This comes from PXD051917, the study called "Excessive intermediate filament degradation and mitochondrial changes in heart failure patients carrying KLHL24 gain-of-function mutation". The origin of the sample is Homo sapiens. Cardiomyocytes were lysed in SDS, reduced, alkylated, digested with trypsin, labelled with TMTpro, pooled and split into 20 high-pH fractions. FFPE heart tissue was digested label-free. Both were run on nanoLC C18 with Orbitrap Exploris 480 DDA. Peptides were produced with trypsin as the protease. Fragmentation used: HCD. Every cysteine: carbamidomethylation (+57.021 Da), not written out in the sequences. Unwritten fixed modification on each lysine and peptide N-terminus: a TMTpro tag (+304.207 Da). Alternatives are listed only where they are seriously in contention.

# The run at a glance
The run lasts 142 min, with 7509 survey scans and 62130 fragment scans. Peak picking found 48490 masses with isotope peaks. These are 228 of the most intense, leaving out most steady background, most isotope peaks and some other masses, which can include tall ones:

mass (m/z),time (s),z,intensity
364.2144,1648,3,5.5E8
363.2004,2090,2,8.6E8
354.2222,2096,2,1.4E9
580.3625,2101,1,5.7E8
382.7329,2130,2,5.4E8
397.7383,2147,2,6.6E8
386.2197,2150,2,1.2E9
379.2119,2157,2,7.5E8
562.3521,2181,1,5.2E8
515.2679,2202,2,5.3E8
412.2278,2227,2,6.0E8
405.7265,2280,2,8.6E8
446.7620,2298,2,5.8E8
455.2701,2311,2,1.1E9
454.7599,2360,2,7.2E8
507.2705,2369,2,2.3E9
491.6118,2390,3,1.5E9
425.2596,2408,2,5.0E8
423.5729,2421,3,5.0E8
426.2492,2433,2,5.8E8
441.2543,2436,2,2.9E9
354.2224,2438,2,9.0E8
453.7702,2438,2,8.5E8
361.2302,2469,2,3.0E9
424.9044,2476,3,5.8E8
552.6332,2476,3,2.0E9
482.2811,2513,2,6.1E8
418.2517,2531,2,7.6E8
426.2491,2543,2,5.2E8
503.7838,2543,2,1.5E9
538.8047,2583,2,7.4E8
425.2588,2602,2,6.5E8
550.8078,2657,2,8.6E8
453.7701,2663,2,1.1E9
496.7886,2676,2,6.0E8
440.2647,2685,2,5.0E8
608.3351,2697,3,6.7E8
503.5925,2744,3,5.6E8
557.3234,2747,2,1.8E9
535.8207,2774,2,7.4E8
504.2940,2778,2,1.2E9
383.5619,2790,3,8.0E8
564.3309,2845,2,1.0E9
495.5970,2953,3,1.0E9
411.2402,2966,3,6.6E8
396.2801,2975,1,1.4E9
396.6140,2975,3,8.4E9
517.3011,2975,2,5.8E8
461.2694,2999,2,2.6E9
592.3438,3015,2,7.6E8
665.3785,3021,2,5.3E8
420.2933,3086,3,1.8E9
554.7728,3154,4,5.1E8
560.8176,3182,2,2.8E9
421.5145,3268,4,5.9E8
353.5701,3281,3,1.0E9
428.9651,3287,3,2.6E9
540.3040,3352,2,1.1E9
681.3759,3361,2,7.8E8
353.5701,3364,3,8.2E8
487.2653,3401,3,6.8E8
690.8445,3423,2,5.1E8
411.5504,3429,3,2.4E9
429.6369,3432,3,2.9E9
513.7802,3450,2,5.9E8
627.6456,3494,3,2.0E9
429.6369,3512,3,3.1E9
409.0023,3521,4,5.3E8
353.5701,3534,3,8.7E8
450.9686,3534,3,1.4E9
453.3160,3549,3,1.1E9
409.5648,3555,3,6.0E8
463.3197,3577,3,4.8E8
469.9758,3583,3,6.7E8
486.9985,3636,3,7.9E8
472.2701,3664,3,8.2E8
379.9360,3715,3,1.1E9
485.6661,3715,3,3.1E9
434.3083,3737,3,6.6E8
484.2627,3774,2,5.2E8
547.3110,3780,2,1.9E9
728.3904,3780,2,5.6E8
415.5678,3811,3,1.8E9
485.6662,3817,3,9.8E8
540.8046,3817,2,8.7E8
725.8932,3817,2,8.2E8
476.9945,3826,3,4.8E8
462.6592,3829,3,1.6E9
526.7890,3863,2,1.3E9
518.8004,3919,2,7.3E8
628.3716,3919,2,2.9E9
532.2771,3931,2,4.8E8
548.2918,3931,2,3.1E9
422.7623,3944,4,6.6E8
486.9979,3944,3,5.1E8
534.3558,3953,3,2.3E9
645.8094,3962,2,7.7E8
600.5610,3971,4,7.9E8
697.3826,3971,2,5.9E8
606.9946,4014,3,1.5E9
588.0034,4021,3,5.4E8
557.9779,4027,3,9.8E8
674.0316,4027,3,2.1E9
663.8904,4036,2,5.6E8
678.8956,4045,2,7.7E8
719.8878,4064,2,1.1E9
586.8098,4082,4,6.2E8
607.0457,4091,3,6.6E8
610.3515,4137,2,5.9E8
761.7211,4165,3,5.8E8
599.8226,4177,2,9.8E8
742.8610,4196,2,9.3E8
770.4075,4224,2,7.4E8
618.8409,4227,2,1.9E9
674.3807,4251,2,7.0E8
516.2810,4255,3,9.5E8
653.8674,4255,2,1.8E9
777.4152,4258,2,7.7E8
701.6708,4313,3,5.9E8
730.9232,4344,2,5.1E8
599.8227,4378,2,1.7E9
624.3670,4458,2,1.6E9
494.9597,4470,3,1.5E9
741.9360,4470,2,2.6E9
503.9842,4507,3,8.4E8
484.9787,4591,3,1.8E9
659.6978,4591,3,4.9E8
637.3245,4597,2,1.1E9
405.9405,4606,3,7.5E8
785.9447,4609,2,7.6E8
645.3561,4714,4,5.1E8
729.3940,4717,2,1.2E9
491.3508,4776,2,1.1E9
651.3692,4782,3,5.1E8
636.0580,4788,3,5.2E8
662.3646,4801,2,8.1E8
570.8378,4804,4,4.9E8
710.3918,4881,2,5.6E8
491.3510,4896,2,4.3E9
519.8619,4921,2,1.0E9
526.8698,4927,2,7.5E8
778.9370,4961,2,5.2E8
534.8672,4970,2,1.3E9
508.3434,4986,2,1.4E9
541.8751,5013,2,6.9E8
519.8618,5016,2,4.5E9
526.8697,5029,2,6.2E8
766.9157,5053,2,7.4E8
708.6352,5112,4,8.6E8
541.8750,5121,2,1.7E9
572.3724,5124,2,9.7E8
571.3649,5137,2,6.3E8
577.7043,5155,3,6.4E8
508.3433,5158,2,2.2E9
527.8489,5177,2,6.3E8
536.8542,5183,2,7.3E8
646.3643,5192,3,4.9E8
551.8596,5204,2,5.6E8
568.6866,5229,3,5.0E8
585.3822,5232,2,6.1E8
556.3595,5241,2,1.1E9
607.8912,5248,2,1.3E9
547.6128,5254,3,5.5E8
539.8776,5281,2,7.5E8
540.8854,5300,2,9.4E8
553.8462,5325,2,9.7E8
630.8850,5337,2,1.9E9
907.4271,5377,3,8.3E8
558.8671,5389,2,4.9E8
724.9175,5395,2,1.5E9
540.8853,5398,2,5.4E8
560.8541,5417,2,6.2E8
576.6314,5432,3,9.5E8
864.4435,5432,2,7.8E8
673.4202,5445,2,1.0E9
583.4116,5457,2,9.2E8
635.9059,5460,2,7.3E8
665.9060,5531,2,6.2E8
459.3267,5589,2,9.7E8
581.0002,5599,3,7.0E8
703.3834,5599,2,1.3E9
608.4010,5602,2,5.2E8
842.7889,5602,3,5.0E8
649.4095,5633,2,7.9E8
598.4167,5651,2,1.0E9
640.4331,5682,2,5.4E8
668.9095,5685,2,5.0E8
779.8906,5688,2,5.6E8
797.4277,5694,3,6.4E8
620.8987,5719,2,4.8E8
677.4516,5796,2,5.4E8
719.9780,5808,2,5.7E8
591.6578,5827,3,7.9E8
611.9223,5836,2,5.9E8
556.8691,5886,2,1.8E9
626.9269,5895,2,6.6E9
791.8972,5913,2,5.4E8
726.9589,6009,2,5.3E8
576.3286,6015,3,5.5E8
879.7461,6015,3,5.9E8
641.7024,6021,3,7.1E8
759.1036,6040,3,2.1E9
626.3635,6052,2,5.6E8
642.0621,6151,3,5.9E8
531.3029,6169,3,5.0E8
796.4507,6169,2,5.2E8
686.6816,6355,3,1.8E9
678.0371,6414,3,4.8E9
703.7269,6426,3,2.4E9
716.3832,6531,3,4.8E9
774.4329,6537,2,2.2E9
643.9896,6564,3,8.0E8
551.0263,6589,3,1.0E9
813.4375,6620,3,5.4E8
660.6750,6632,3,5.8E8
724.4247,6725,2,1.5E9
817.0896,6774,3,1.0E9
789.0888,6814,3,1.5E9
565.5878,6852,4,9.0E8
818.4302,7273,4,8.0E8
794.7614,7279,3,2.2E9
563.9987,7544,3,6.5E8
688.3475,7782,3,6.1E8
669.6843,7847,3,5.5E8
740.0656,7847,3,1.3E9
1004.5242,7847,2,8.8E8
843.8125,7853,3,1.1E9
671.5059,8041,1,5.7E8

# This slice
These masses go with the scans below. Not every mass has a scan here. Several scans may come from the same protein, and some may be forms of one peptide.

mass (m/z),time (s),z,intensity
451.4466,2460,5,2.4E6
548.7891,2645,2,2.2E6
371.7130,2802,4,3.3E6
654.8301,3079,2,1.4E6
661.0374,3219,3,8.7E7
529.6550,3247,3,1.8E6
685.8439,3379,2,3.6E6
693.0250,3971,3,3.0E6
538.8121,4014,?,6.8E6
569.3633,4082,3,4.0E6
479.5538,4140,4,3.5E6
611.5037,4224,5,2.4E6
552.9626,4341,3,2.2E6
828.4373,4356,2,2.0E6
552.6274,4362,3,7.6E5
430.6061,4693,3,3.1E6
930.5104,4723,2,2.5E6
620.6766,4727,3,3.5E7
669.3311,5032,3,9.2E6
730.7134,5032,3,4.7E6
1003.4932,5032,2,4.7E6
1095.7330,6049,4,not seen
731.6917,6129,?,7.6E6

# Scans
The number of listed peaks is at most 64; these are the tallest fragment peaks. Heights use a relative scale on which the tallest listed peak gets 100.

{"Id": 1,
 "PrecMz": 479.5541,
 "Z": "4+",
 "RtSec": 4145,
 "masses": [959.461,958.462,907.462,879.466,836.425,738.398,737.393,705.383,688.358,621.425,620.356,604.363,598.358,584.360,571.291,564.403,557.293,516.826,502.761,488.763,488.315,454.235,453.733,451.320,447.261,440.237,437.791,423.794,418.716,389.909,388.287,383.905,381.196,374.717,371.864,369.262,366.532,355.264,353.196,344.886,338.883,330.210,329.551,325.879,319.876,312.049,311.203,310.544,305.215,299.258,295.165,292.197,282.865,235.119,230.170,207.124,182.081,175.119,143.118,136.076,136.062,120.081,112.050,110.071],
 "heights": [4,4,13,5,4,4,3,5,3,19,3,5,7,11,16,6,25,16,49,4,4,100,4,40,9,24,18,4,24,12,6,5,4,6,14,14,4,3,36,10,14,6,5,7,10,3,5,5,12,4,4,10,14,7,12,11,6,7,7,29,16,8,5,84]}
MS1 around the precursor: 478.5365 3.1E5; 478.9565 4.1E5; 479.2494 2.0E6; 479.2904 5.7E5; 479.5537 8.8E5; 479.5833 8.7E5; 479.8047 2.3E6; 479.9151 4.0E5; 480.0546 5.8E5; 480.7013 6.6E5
Possible identities:
  KHTGYVGLK	99%
From: Ubiquitin carboxyl-terminal hydrolase 7 (USP7, Q93009)
Peak identities:
  451.32 y1
  564.40 y2
  621.43 y3
  369.26 b1^2
  437.79 b2^2
  292.20 b2^3
  488.32 b3^2
  325.88 b3^3
  516.83 b4^2
  344.89 b4^3
  598.36 b5^2
  110.07 immonium H
  136.08 immonium Y
  305.22 whole tag

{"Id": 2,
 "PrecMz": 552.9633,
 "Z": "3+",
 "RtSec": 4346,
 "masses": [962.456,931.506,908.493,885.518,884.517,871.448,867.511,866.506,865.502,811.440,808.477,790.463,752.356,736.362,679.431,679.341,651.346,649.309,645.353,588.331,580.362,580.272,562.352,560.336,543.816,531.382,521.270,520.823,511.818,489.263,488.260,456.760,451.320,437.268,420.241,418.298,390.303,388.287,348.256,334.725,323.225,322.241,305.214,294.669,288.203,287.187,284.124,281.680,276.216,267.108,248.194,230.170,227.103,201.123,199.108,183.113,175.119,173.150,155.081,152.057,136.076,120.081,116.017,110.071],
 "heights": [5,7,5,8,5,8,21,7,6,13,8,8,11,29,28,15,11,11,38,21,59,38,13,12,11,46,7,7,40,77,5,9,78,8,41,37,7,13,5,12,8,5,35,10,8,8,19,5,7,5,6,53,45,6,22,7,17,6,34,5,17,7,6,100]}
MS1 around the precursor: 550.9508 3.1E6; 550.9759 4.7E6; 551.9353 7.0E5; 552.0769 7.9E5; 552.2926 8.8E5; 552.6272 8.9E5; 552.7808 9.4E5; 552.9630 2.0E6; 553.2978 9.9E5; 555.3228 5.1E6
Possible identities:
  DGDGVPGGGPLSPAR picked at isotope +1	50%
  something unlisted	50%
From: Rho guanine nucleotide exchange factor 1 (ARHGEF1, Q92888), if the peptide is right
Peak identities:
  175.12 y1
  811.44 y9
  908.49 y10
  420.24 b1
  649.31 b4
  305.21 whole tag

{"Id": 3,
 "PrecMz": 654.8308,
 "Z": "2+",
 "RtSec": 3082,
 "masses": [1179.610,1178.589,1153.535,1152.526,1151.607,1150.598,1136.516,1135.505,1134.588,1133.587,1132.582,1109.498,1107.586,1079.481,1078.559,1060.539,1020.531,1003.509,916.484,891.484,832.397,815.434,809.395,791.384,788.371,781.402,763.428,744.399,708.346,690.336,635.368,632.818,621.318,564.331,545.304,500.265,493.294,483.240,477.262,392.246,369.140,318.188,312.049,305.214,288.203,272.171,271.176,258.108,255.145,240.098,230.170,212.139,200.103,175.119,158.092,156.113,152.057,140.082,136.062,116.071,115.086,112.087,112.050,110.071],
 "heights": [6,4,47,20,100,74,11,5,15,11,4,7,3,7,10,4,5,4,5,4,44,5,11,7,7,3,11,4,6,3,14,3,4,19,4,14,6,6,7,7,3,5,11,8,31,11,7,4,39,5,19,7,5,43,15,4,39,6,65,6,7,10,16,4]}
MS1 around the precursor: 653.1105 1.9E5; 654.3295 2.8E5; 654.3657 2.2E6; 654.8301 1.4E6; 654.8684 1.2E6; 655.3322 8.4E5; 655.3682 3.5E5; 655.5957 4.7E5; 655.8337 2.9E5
Possible identities:
  GDSGSTPMPR	99%
From: Mitoguardin 2 (MIGA2, Q7L4E1)
Peak identities:
  175.12 y1
  272.17 y2
  500.27 y4
  832.40 y8
  477.26 b2
  621.32 b4
  708.35 b5
  809.40 b6
  158.09 y1-NH3
  255.15 y2-NH3
  483.24 y4-NH3
  690.34 b5-H2O
  791.38 b6-H2O
  781.40 a6
  112.09 immonium R-NH3
  305.21 whole tag

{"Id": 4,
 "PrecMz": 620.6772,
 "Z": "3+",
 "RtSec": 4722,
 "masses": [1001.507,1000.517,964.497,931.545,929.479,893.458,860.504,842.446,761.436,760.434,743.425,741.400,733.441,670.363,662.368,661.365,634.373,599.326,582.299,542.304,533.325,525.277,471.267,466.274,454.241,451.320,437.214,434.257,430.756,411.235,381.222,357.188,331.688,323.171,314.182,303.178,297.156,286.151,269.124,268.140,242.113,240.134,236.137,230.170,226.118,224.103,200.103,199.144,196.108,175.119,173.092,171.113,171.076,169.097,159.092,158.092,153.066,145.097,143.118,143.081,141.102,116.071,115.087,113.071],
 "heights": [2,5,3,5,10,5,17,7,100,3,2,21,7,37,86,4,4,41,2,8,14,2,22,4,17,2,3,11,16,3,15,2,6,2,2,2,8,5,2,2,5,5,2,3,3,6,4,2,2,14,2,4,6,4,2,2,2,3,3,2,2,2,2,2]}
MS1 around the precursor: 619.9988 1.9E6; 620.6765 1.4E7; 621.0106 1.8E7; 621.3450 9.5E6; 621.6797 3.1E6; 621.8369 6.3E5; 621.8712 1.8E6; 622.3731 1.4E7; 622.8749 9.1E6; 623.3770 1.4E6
Possible identities:
  EVEVVASTAAGAPAQR	99%
From: KN motif and ankyrin repeat domain-containing protein 2 (KANK2, Q63ZY3)
Peak identities:
  175.12 y1
  303.18 y2
  471.27 y4
  236.14 y4^2
  542.30 y5
  599.33 y6
  670.36 y7
  741.40 y8
  842.45 y9
  929.48 y10
  1000.52 y11
  434.26 b1
  533.33 b2
  662.37 b3
  761.44 b4
  860.50 b5
  931.55 b6
  158.09 y1-NH3
  286.15 y2-NH3
  357.19 y3-NH3
  454.24 y4-NH3
  525.28 y5-NH3
  582.30 y6-NH3
  743.43 b4-H2O
  634.37 a3
  733.44 a4
  115.09 internal-AA-CO
  141.10 internal-AP-CO
  143.08 internal-AA
  143.12 internal-VA-CO
  145.10 internal-TA-CO
  169.10 internal-AP
  171.11 internal-VA
  173.09 internal-TA
  199.14 internal-VV
  200.10 internal-AQ
  226.12 internal-GAP
  240.13 internal-APA
  297.16 internal-PAQ

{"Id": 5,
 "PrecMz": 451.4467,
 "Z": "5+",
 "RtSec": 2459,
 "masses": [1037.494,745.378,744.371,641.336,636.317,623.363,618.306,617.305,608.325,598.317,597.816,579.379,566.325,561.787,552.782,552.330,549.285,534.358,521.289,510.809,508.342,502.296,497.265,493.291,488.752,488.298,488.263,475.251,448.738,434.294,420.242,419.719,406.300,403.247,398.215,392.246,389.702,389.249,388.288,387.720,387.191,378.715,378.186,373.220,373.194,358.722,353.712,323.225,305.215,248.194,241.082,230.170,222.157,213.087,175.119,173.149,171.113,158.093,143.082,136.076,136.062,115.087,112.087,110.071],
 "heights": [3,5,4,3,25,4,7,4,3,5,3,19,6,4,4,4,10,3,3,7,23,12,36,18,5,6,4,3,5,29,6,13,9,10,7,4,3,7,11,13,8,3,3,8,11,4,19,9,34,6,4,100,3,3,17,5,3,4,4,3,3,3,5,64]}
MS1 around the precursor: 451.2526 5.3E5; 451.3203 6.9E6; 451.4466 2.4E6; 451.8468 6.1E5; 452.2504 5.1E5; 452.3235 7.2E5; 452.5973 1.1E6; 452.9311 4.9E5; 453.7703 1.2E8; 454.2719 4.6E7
Possible identities:
  STGRVPTQEPTHREPTR	99%
From: KN motif and ankyrin repeat domain-containing protein 2 (KANK2, Q63ZY3)
Peak identities:
  175.12 y1
  373.22 y3
  398.22 y6^2
  448.74 y7^2
  497.27 y8^2
  561.79 y9^2
  392.25 b1
  493.29 b2
  353.71 b4^2
  403.25 b5^2
  502.30 b7^2
  566.33 b8^2
  158.09 y1-NH3
  641.34 y5-NH3
  389.70 y6-NH3^2
  488.26 y8-H2O^2
  488.75 y8-NH3^2
  552.78 y9-H2O^2
  617.31 y10-NH3^2
  110.07 immonium H
  112.09 immonium R-NH3
  305.22 whole tag

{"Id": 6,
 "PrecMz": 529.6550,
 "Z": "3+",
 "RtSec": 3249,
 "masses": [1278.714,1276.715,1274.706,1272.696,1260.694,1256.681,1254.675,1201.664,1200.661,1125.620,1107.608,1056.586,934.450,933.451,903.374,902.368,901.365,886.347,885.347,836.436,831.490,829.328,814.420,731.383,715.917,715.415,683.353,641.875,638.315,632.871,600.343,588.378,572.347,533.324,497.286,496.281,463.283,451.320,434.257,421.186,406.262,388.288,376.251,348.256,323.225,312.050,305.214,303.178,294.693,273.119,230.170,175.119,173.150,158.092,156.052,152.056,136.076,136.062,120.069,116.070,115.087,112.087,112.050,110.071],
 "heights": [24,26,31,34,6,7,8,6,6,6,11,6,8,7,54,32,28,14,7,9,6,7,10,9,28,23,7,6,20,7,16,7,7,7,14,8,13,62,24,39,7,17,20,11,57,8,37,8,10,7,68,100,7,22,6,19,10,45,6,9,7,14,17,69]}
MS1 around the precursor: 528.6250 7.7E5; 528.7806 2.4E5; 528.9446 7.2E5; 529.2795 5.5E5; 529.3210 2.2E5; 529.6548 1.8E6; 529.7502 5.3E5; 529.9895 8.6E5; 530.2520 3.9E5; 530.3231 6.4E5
Possible identities: none found

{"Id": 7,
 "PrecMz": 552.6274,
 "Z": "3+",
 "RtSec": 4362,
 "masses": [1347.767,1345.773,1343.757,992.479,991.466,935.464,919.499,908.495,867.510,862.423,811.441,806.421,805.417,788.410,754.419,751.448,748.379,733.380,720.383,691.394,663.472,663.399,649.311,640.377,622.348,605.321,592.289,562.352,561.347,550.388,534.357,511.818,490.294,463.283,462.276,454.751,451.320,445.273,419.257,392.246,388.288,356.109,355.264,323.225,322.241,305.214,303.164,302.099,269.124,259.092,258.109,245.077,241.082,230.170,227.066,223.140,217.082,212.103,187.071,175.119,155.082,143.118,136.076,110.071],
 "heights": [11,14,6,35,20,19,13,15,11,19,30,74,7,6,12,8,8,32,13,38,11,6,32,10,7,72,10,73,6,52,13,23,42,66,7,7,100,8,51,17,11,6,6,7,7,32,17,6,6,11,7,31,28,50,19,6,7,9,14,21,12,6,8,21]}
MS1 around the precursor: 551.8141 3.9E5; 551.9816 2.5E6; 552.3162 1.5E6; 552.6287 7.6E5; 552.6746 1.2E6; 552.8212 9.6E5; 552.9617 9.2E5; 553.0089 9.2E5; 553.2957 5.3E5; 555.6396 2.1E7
Possible identities:
  DGDGVPGGGPLSPAR	90%
From: Rho guanine nucleotide exchange factor 1 (ARHGEF1, Q92888)
Peak identities:
  175.12 y1
  640.38 y6
  754.42 y8
  811.44 y9
  908.50 y10
  454.75 y10^2
  592.29 b3
  649.31 b4
  748.38 b5
  392.25 a1
  720.38 a5
  305.21 whole tag
Probable co-eluting peptide: NADQEELVK (3+, m/z 551.98): y1 451.32, b2 490.29, y2 550.39, b3 605.32, y3 663.47, b4 733.38, b5 862.42, b6 991.47

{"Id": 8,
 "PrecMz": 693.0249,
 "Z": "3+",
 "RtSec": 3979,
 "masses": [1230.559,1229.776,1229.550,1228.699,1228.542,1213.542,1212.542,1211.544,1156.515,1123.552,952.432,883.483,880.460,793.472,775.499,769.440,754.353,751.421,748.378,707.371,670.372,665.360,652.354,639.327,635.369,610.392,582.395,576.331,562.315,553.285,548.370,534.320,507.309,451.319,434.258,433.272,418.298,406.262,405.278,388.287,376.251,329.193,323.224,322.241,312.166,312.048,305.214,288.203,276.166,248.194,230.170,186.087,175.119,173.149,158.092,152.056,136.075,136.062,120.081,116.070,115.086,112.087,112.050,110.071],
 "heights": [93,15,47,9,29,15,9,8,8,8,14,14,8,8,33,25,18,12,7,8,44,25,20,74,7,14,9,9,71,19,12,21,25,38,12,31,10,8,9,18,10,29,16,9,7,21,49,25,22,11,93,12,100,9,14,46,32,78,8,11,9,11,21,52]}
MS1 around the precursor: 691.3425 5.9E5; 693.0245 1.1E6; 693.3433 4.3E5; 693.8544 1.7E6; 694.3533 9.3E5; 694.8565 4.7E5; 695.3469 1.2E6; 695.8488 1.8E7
Possible identities:
  TTYVNANEEVVSHPGR	99%
From: Voltage-gated inwardly rectifying potassium channel KCNH2 (KCNH2, Q12809)
Peak identities:
  175.12 y1
  329.19 y3
  553.29 y5
  652.35 y6
  751.42 y7
  880.46 y8
  1123.55 y10
  406.26 b1
  507.31 b2
  670.37 b3
  769.44 b4
  883.48 b5
  158.09 y1-NH3
  312.17 y3-NH3
  110.07 immonium H
  112.09 immonium R-NH3
  136.08 immonium Y
  305.21 whole tag

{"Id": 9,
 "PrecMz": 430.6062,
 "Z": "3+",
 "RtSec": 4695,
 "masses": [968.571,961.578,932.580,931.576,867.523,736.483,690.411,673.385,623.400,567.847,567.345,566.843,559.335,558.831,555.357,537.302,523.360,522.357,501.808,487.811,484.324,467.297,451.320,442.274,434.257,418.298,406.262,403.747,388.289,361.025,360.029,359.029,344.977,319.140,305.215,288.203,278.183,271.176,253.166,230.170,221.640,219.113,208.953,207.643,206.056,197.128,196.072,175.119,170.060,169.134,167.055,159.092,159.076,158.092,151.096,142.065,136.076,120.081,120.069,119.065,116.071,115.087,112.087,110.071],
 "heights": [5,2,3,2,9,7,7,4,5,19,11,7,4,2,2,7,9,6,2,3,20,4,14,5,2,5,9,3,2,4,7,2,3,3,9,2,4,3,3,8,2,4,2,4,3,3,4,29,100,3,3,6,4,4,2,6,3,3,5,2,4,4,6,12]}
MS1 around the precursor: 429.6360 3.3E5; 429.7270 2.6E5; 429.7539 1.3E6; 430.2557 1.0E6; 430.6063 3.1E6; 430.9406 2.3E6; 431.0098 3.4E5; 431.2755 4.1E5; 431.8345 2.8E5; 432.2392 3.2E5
Possible identities:
  TMLRPVLR	99%
From: Rho guanine nucleotide exchange factor 1 (ARHGEF1, Q92888)
Peak identities:
  175.12 y1
  288.20 y2
  484.32 y4
  406.26 b1
  537.30 b2
  403.75 b4^2
  501.81 b6^2
  158.09 y1-NH3
  271.18 y2-NH3
  467.30 y4-NH3
  623.40 y5-NH3
  736.48 y6-NH3
  867.52 y7-NH3
  112.09 immonium R-NH3
  305.22 whole tag

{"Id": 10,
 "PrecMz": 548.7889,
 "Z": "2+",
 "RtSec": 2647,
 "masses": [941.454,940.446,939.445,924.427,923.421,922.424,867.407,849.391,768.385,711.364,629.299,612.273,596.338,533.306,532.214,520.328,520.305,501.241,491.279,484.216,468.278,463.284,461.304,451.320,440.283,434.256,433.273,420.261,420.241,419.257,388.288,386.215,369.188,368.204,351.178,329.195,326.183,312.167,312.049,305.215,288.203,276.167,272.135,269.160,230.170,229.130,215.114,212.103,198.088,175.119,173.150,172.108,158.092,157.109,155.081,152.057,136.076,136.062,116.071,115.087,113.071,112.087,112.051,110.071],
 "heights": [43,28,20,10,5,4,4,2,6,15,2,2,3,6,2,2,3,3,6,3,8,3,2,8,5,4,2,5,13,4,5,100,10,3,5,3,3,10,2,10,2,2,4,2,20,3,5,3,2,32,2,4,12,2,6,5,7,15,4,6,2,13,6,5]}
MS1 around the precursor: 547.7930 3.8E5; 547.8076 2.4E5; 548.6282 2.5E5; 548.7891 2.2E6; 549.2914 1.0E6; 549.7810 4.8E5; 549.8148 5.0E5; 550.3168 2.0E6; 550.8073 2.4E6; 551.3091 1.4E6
Possible identities:
  YQDGPGR	98%
From: Atypical kinase COQ8B, mitochondrial (COQ8B, Q96D53)
Peak identities:
  175.12 y1
  329.20 y3
  386.22 y4
  501.24 y5
  629.30 y6
  468.28 b1
  596.34 b2
  711.36 b3
  768.39 b4
  157.11 y1-H2O
  158.09 y1-NH3
  215.11 y2-NH3
  312.17 y3-NH3
  368.20 y4-H2O
  369.19 y4-NH3
  484.22 y5-NH3
  612.27 y6-NH3
  440.28 a1
  155.08 internal-GP
  212.10 internal-GPG
  112.09 immonium R-NH3
  136.08 immonium Y
  305.22 whole tag

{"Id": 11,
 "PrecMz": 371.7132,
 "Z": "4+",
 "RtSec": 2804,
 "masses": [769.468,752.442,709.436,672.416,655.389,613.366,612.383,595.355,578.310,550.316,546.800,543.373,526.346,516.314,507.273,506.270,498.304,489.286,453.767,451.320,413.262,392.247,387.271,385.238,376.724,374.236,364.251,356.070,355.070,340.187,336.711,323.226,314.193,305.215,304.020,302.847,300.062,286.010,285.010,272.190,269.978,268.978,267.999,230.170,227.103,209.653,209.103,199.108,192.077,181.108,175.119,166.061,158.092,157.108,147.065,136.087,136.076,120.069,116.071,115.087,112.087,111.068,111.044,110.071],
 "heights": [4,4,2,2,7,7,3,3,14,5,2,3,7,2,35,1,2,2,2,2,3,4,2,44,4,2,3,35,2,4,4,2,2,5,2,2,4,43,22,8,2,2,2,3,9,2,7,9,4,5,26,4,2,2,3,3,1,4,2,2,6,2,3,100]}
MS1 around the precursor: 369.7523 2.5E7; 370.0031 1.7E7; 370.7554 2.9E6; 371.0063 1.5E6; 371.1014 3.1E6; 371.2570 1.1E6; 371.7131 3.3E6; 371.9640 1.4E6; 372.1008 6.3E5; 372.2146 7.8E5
Possible identities:
  SDAHPELVRR	99%
From: KN motif and ankyrin repeat domain-containing protein 2 (KANK2, Q63ZY3)
Peak identities:
  175.12 y1
  543.37 y4
  272.19 y4^2
  672.42 y5
  336.71 y5^2
  769.47 y6
  385.24 y6^2
  453.77 y7^2
  302.85 y7^3
  489.29 y8^2
  546.80 y9^2
  392.25 b1
  507.27 b2
  578.31 b3
  157.11 y1-H2O
  158.09 y1-NH3
  314.19 y2-NH3
  413.26 y3-NH3
  526.35 y4-NH3
  655.39 y5-NH3
  752.44 y6-NH3
  376.72 y6-NH3^2
  364.25 a1
  550.32 a3
  181.11 internal-AH-CO
  199.11 internal-PE-CO
  209.10 internal-AH
  227.10 internal-PE
  340.19 internal-PEL
  498.30 internal-ELVR
  595.36 internal-PELVR
  110.07 immonium H
  112.09 immonium R-NH3
  305.22 whole tag

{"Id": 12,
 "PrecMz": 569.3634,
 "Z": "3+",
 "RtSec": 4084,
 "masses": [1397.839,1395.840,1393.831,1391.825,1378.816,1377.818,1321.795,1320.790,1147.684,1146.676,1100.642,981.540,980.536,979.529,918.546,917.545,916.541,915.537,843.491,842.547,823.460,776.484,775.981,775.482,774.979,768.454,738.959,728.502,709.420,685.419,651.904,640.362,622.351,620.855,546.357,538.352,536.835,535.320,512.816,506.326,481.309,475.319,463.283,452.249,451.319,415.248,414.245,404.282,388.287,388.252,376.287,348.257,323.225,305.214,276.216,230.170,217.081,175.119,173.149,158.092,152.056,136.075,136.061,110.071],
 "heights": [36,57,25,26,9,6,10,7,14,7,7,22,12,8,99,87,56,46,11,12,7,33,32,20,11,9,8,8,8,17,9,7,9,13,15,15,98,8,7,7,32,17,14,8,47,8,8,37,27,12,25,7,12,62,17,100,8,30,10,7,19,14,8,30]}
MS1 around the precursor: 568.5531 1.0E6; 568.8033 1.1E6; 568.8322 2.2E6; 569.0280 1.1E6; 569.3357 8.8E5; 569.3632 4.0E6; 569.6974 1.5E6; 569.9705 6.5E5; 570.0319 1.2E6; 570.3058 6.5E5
Possible identities:
  VAAYNKK	90%
From: Bifunctional 3'-phosphoadenosine 5'-phosphosulfate synthase 1 (PAPSS1, O43252)
Peak identities:
  451.32 y1
  651.90 y6^2
  404.28 b1
  475.32 b2
  546.36 b3
  709.42 b4
  823.46 b5
  376.29 a1
  136.08 immonium Y
  305.21 whole tag

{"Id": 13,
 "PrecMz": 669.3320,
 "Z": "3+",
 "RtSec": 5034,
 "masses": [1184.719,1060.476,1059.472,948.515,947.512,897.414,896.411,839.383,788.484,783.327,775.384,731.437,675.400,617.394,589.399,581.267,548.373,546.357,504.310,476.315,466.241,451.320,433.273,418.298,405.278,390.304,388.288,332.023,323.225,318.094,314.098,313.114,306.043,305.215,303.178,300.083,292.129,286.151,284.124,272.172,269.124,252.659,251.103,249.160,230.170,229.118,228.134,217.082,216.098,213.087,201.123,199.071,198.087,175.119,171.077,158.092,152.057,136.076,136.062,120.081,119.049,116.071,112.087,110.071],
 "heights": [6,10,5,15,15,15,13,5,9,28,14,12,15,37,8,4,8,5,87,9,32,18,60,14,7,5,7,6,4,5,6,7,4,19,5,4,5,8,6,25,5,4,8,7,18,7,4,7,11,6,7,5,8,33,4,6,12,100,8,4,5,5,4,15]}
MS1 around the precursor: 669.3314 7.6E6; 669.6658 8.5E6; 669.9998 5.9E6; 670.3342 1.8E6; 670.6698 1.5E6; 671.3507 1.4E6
Possible identities:
  QALNTDYLDSDYQR	99%
From: Endonuclease domain-containing 1 protein (ENDOD1, O94919)
Peak identities:
  175.12 y1
  303.18 y2
  466.24 y3
  581.27 y4
  783.33 y6
  896.41 y7
  1059.47 y8
  433.27 b1
  504.31 b2
  617.39 b3
  731.44 b4
  947.51 b6
  158.09 y1-NH3
  286.15 y2-NH3
  405.28 a1
  476.32 a2
  589.40 a3
  198.09 internal-NT-H2O
  199.07 internal-TD-H2O
  201.12 internal-LD-CO
  216.10 internal-NT
  217.08 internal-TD
  228.13 internal-LN
  229.12 internal-LD
  292.13 internal-YQ
  300.08 internal-DSD-H2O
  318.09 internal-DSD
  112.09 immonium R-NH3
  136.08 immonium Y
  305.22 whole tag
  948.52 b6 M+1

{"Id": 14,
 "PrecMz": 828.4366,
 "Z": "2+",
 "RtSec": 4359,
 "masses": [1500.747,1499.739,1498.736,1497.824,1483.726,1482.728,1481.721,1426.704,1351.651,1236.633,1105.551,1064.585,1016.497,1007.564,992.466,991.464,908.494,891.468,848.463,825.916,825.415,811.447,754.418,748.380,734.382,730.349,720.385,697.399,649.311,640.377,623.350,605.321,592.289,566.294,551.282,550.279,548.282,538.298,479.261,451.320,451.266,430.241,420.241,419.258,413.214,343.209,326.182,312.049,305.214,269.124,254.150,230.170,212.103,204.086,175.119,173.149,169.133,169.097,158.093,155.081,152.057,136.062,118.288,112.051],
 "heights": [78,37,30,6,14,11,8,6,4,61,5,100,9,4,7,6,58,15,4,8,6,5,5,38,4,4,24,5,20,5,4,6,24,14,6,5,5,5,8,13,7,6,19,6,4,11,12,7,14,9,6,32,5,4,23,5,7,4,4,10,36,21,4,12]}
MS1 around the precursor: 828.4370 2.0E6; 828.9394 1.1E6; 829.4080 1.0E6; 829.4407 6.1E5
The same neutral mass as scan 7, at another charge and at about the same time. The peaks in common include that scan's b3, b4, b5, y1, y6, y8, y9 and y10.
Possible identities:
  DGDGVPGGGPLSPAR	99%
From: Rho guanine nucleotide exchange factor 1 (ARHGEF1, Q92888)
Peak identities:
  175.12 y1
  343.21 y3
  430.24 y4
  640.38 y6
  697.40 y7
  754.42 y8
  811.45 y9
  908.49 y10
  1007.56 y11
  1064.59 y12
  1236.63 y14
  420.24 b1
  592.29 b3
  649.31 b4
  748.38 b5
  1016.50 b9
  158.09 y1-NH3
  326.18 y3-NH3
  413.21 y4-NH3
  623.35 y6-NH3
  891.47 y10-NH3
  720.39 a5
  155.08 internal-PG
  169.10 internal-PA
  212.10 internal-PGG
  254.15 internal-GVP
  269.12 internal-PGGG
  479.26 internal-PGGGPL
  305.21 whole tag

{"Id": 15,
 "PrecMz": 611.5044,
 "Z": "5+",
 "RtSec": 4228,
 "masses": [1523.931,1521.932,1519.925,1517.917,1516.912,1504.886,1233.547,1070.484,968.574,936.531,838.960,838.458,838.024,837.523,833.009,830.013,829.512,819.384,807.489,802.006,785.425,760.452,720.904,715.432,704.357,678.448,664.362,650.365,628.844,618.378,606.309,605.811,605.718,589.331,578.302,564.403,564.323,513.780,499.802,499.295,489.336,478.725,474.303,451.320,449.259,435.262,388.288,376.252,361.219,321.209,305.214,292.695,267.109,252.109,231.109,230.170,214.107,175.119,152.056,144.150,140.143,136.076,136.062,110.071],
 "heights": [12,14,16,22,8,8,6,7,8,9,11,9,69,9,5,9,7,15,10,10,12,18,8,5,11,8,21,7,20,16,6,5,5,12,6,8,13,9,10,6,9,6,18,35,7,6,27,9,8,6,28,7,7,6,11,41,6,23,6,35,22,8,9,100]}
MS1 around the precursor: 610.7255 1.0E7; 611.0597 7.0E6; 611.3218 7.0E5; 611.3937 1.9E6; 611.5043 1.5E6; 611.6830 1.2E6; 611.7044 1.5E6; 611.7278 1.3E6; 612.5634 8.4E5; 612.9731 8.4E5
Possible identities:
  CTKEEAIEHNYGGHDDDLSVR	99%
From: Ubiquitin carboxyl-terminal hydrolase 7 (USP7, Q93009)
Peak identities:
  175.12 y1
  361.22 y3
  474.30 y4
  589.33 y5
  704.36 y6
  819.38 y7
  478.73 y8^2
  1070.48 y10
  1233.55 y11
  499.80 b3^2
  564.32 b4^2
  628.84 b5^2
  664.36 b6^2
  720.90 b7^2
  785.43 b8^2
  252.11 internal-GGH
  110.07 immonium H
  136.08 immonium Y
  305.21 whole tag

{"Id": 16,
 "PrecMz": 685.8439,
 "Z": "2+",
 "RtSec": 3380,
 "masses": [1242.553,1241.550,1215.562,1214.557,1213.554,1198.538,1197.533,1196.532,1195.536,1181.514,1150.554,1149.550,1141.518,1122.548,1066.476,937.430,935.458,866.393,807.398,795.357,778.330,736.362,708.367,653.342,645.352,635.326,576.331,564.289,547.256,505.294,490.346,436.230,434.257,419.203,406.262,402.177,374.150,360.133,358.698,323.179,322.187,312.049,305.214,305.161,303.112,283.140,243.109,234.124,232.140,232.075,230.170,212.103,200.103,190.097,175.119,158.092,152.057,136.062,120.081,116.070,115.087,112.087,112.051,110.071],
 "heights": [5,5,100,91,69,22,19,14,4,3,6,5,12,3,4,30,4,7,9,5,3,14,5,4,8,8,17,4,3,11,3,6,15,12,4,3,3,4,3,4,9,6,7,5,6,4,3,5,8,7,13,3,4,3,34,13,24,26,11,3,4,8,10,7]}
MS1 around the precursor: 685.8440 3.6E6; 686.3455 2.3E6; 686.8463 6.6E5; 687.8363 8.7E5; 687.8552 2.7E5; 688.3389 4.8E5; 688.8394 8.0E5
Possible identities:
  EAACAQNFR	99%
From: Atypical kinase COQ8B, mitochondrial (COQ8B, Q96D53)
Peak identities:
  175.12 y1
  322.19 y2
  436.23 y3
  564.29 y4
  635.33 y5
  795.36 y6
  866.39 y7
  937.43 y8
  434.26 b1
  505.29 b2
  576.33 b3
  736.36 b4
  807.40 b5
  935.46 b6
  158.09 y1-NH3
  305.16 y2-NH3
  419.20 y3-NH3
  547.26 y4-NH3
  778.33 y6-NH3
  406.26 a1
  708.37 a4
  303.11 internal-AAC
  360.13 internal-CAQ
  374.15 internal-AACA
  112.09 immonium R-NH3
  120.08 immonium F
  305.21 whole tag

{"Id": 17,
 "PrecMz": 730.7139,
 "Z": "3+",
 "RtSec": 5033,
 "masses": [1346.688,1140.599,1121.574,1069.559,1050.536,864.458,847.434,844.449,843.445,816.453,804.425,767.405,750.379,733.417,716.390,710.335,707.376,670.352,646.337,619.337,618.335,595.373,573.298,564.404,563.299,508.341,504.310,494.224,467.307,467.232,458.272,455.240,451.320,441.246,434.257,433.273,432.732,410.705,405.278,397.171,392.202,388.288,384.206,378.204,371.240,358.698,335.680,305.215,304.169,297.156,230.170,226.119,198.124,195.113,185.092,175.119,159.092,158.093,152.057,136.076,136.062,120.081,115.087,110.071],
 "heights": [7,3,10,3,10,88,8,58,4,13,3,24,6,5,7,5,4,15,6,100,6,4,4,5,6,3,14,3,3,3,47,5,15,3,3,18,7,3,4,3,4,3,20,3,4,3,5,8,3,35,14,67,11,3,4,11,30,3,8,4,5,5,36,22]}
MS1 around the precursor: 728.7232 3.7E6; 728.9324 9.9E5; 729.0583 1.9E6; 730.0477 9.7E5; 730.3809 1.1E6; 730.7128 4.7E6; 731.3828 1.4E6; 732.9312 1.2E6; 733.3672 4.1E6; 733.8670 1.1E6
Possible identities:
  QADPQPQAWPPPDSPVR	99%
From: KN motif and ankyrin repeat domain-containing protein 2 (KANK2, Q63ZY3)
Peak identities:
  175.12 y1
  371.24 y3
  458.27 y4
  573.30 y5
  670.35 y6
  335.68 y6^2
  767.41 y7
  384.21 y7^2
  864.46 y8
  432.73 y8^2
  1050.54 y9
  1121.57 y10
  1346.69 y12
  433.27 b1
  504.31 b2
  619.34 b3
  716.39 b4
  844.45 b5
  1069.56 b7
  1140.60 b8
  158.09 y1-NH3
  441.25 y4-NH3
  750.38 y7-NH3
  847.43 y8-NH3
  405.28 a1
  816.45 a5
  185.09 internal-SP
  195.11 internal-PP
  198.12 internal-PQ-CO
  226.12 internal-PQ
  297.16 internal-PQA
  397.17 internal-PPDS
  494.22 internal-PPPDS
  159.09 immonium W
  305.22 whole tag

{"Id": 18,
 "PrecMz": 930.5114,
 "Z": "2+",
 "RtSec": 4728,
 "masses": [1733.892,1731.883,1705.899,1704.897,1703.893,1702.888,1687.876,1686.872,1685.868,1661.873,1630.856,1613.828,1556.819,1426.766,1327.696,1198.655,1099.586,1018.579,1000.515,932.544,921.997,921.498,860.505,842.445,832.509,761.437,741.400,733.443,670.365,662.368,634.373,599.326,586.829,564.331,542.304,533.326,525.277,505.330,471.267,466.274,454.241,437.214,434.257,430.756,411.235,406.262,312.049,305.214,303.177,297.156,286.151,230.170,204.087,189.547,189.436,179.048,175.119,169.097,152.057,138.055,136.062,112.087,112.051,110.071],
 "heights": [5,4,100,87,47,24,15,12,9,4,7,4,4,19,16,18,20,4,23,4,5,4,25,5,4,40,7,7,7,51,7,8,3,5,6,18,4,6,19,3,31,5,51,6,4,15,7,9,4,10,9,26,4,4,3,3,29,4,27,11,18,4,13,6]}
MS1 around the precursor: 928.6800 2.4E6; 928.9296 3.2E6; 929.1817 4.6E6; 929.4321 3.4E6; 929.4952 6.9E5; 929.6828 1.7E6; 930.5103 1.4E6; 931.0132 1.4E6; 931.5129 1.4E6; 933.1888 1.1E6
The same neutral mass as scan 4, in a different charge state and at about the same time. The peaks in common include that scan's y2, y4, y5, y6, y7, y8, y9 and y11.
Possible identities:
  EVEVVASTAAGAPAQR	99%
From: KN motif and ankyrin repeat domain-containing protein 2 (KANK2, Q63ZY3)
Peak identities:
  175.12 y1
  303.18 y2
  471.27 y4
  542.30 y5
  599.33 y6
  670.37 y7
  741.40 y8
  842.45 y9
  1000.52 y11
  1099.59 y12
  1198.66 y13
  1327.70 y14
  1426.77 y15
  434.26 b1
  533.33 b2
  662.37 b3
  761.44 b4
  860.51 b5
  1018.58 b7
  286.15 y2-NH3
  454.24 y4-NH3
  525.28 y5-NH3
  406.26 a1
  505.33 a2
  634.37 a3
  733.44 a4
  832.51 a5
  921.50 p-H2O^2
  922.00 p-NH3^2
  169.10 internal-AP
  297.16 internal-PAQ
  112.09 immonium R-NH3
  305.21 whole tag

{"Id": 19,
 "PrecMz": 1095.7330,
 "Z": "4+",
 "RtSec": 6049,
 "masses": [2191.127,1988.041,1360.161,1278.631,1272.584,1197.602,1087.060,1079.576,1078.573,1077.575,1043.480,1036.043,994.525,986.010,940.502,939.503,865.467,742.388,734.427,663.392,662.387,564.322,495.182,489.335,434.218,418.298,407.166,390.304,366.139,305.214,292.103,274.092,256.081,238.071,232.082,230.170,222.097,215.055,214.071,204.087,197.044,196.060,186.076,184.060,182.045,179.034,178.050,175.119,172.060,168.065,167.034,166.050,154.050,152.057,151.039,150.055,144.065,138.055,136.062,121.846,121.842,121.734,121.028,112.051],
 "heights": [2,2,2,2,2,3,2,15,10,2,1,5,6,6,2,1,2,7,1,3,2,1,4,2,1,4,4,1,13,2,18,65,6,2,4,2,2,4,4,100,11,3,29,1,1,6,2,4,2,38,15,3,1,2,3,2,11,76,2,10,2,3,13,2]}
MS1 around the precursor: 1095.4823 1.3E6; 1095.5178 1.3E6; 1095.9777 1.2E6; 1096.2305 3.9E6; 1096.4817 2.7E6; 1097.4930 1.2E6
Possible identities:
  LANLTQGEDQYYLR carrying about 2392 Da of N-glycan of unsettled composition	90%
From: Clusterin (CLU, P10909)
Peak identities:
  175.12 y1
  742.39 y5
  1043.48 y8
  1272.58 y10
  418.30 b1
  489.34 b2
  390.30 a1
  138.06 HexNAc fragment oxonium
  144.07 HexNAc fragment oxonium
  168.07 HexNAc-2H2O oxonium
  186.08 HexNAc-H2O oxonium
  204.09 HexNAc oxonium
  274.09 NeuAc-H2O oxonium
  292.10 NeuAc oxonium
  366.14 HexHexNAc oxonium
  994.53 Y0^2
  1197.60 Y2^2
  1278.63 Y3^2
  1988.04 Y0
  2191.13 Y1
  305.21 whole tag

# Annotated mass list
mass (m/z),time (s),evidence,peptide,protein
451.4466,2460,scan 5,STGRVPTQEPTHREPTR,KANK2
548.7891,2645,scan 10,YQDGPGR,COQ8B
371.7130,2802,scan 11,SDAHPELVRR,KANK2
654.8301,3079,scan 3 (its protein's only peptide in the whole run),GDSGSTPMPR,MIGA2 (rests on one peptide)
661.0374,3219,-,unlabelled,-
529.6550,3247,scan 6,unlabelled,-
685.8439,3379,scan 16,EAACAQNFR,COQ8B
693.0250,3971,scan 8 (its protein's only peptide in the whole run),TTYVNANEEVVSHPGR,KCNH2 (rests on one peptide)
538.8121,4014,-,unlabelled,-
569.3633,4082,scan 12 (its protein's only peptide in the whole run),VAAYNKK,PAPSS1 (rests on one peptide)
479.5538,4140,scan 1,KHTGYVGLK,USP7
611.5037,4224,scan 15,CTKEEAIEHNYGGHDDDLSVR,USP7
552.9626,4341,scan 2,DGDGVPGGGPLSPAR picked at isotope +1 (only a guess),"ARHGEF1, if the peptide is right"
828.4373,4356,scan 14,DGDGVPGGGPLSPAR,ARHGEF1
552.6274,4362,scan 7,DGDGVPGGGPLSPAR,ARHGEF1
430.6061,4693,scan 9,TMLRPVLR,ARHGEF1
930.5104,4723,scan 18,EVEVVASTAAGAPAQR,KANK2
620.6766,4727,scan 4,EVEVVASTAAGAPAQR,KANK2
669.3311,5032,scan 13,QALNTDYLDSDYQR,ENDOD1
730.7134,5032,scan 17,QADPQPQAWPPPDSPVR,KANK2
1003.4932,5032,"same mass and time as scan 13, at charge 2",QALNTDYLDSDYQR,ENDOD1
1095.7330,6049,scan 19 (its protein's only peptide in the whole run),LANLTQGEDQYYLR plus an N-glycan near 2392 Da; its composition is open,CLU (rests on one peptide)
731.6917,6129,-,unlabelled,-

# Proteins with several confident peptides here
- Scans 1 and 15: 2 peptides of Ubiquitin carboxyl-terminal hydrolase 7 (USP7, Q93009). These scans cover residues 209-217 and 488-508 of its 1102 residues.
- Scans 4, 5, 11, 17 and 18: 4 peptides of KN motif and ankyrin repeat domain-containing protein 2 (KANK2, Q63ZY3). These scans cover residues 310-326, 338-353, 443-459 and 634-643 of its 851 residues.
- Scans 7, 9 and 14: 2 peptides of Rho guanine nucleotide exchange factor 1 (ARHGEF1, Q92888). These scans cover residues 702-709 and 852-866 of its 912 residues. Scan 2 may belong here too.
- Scans 10 and 16: 2 peptides of Atypical kinase COQ8B, mitochondrial (COQ8B, Q96D53). These scans cover residues 46-52 and 290-298 of its 544 residues.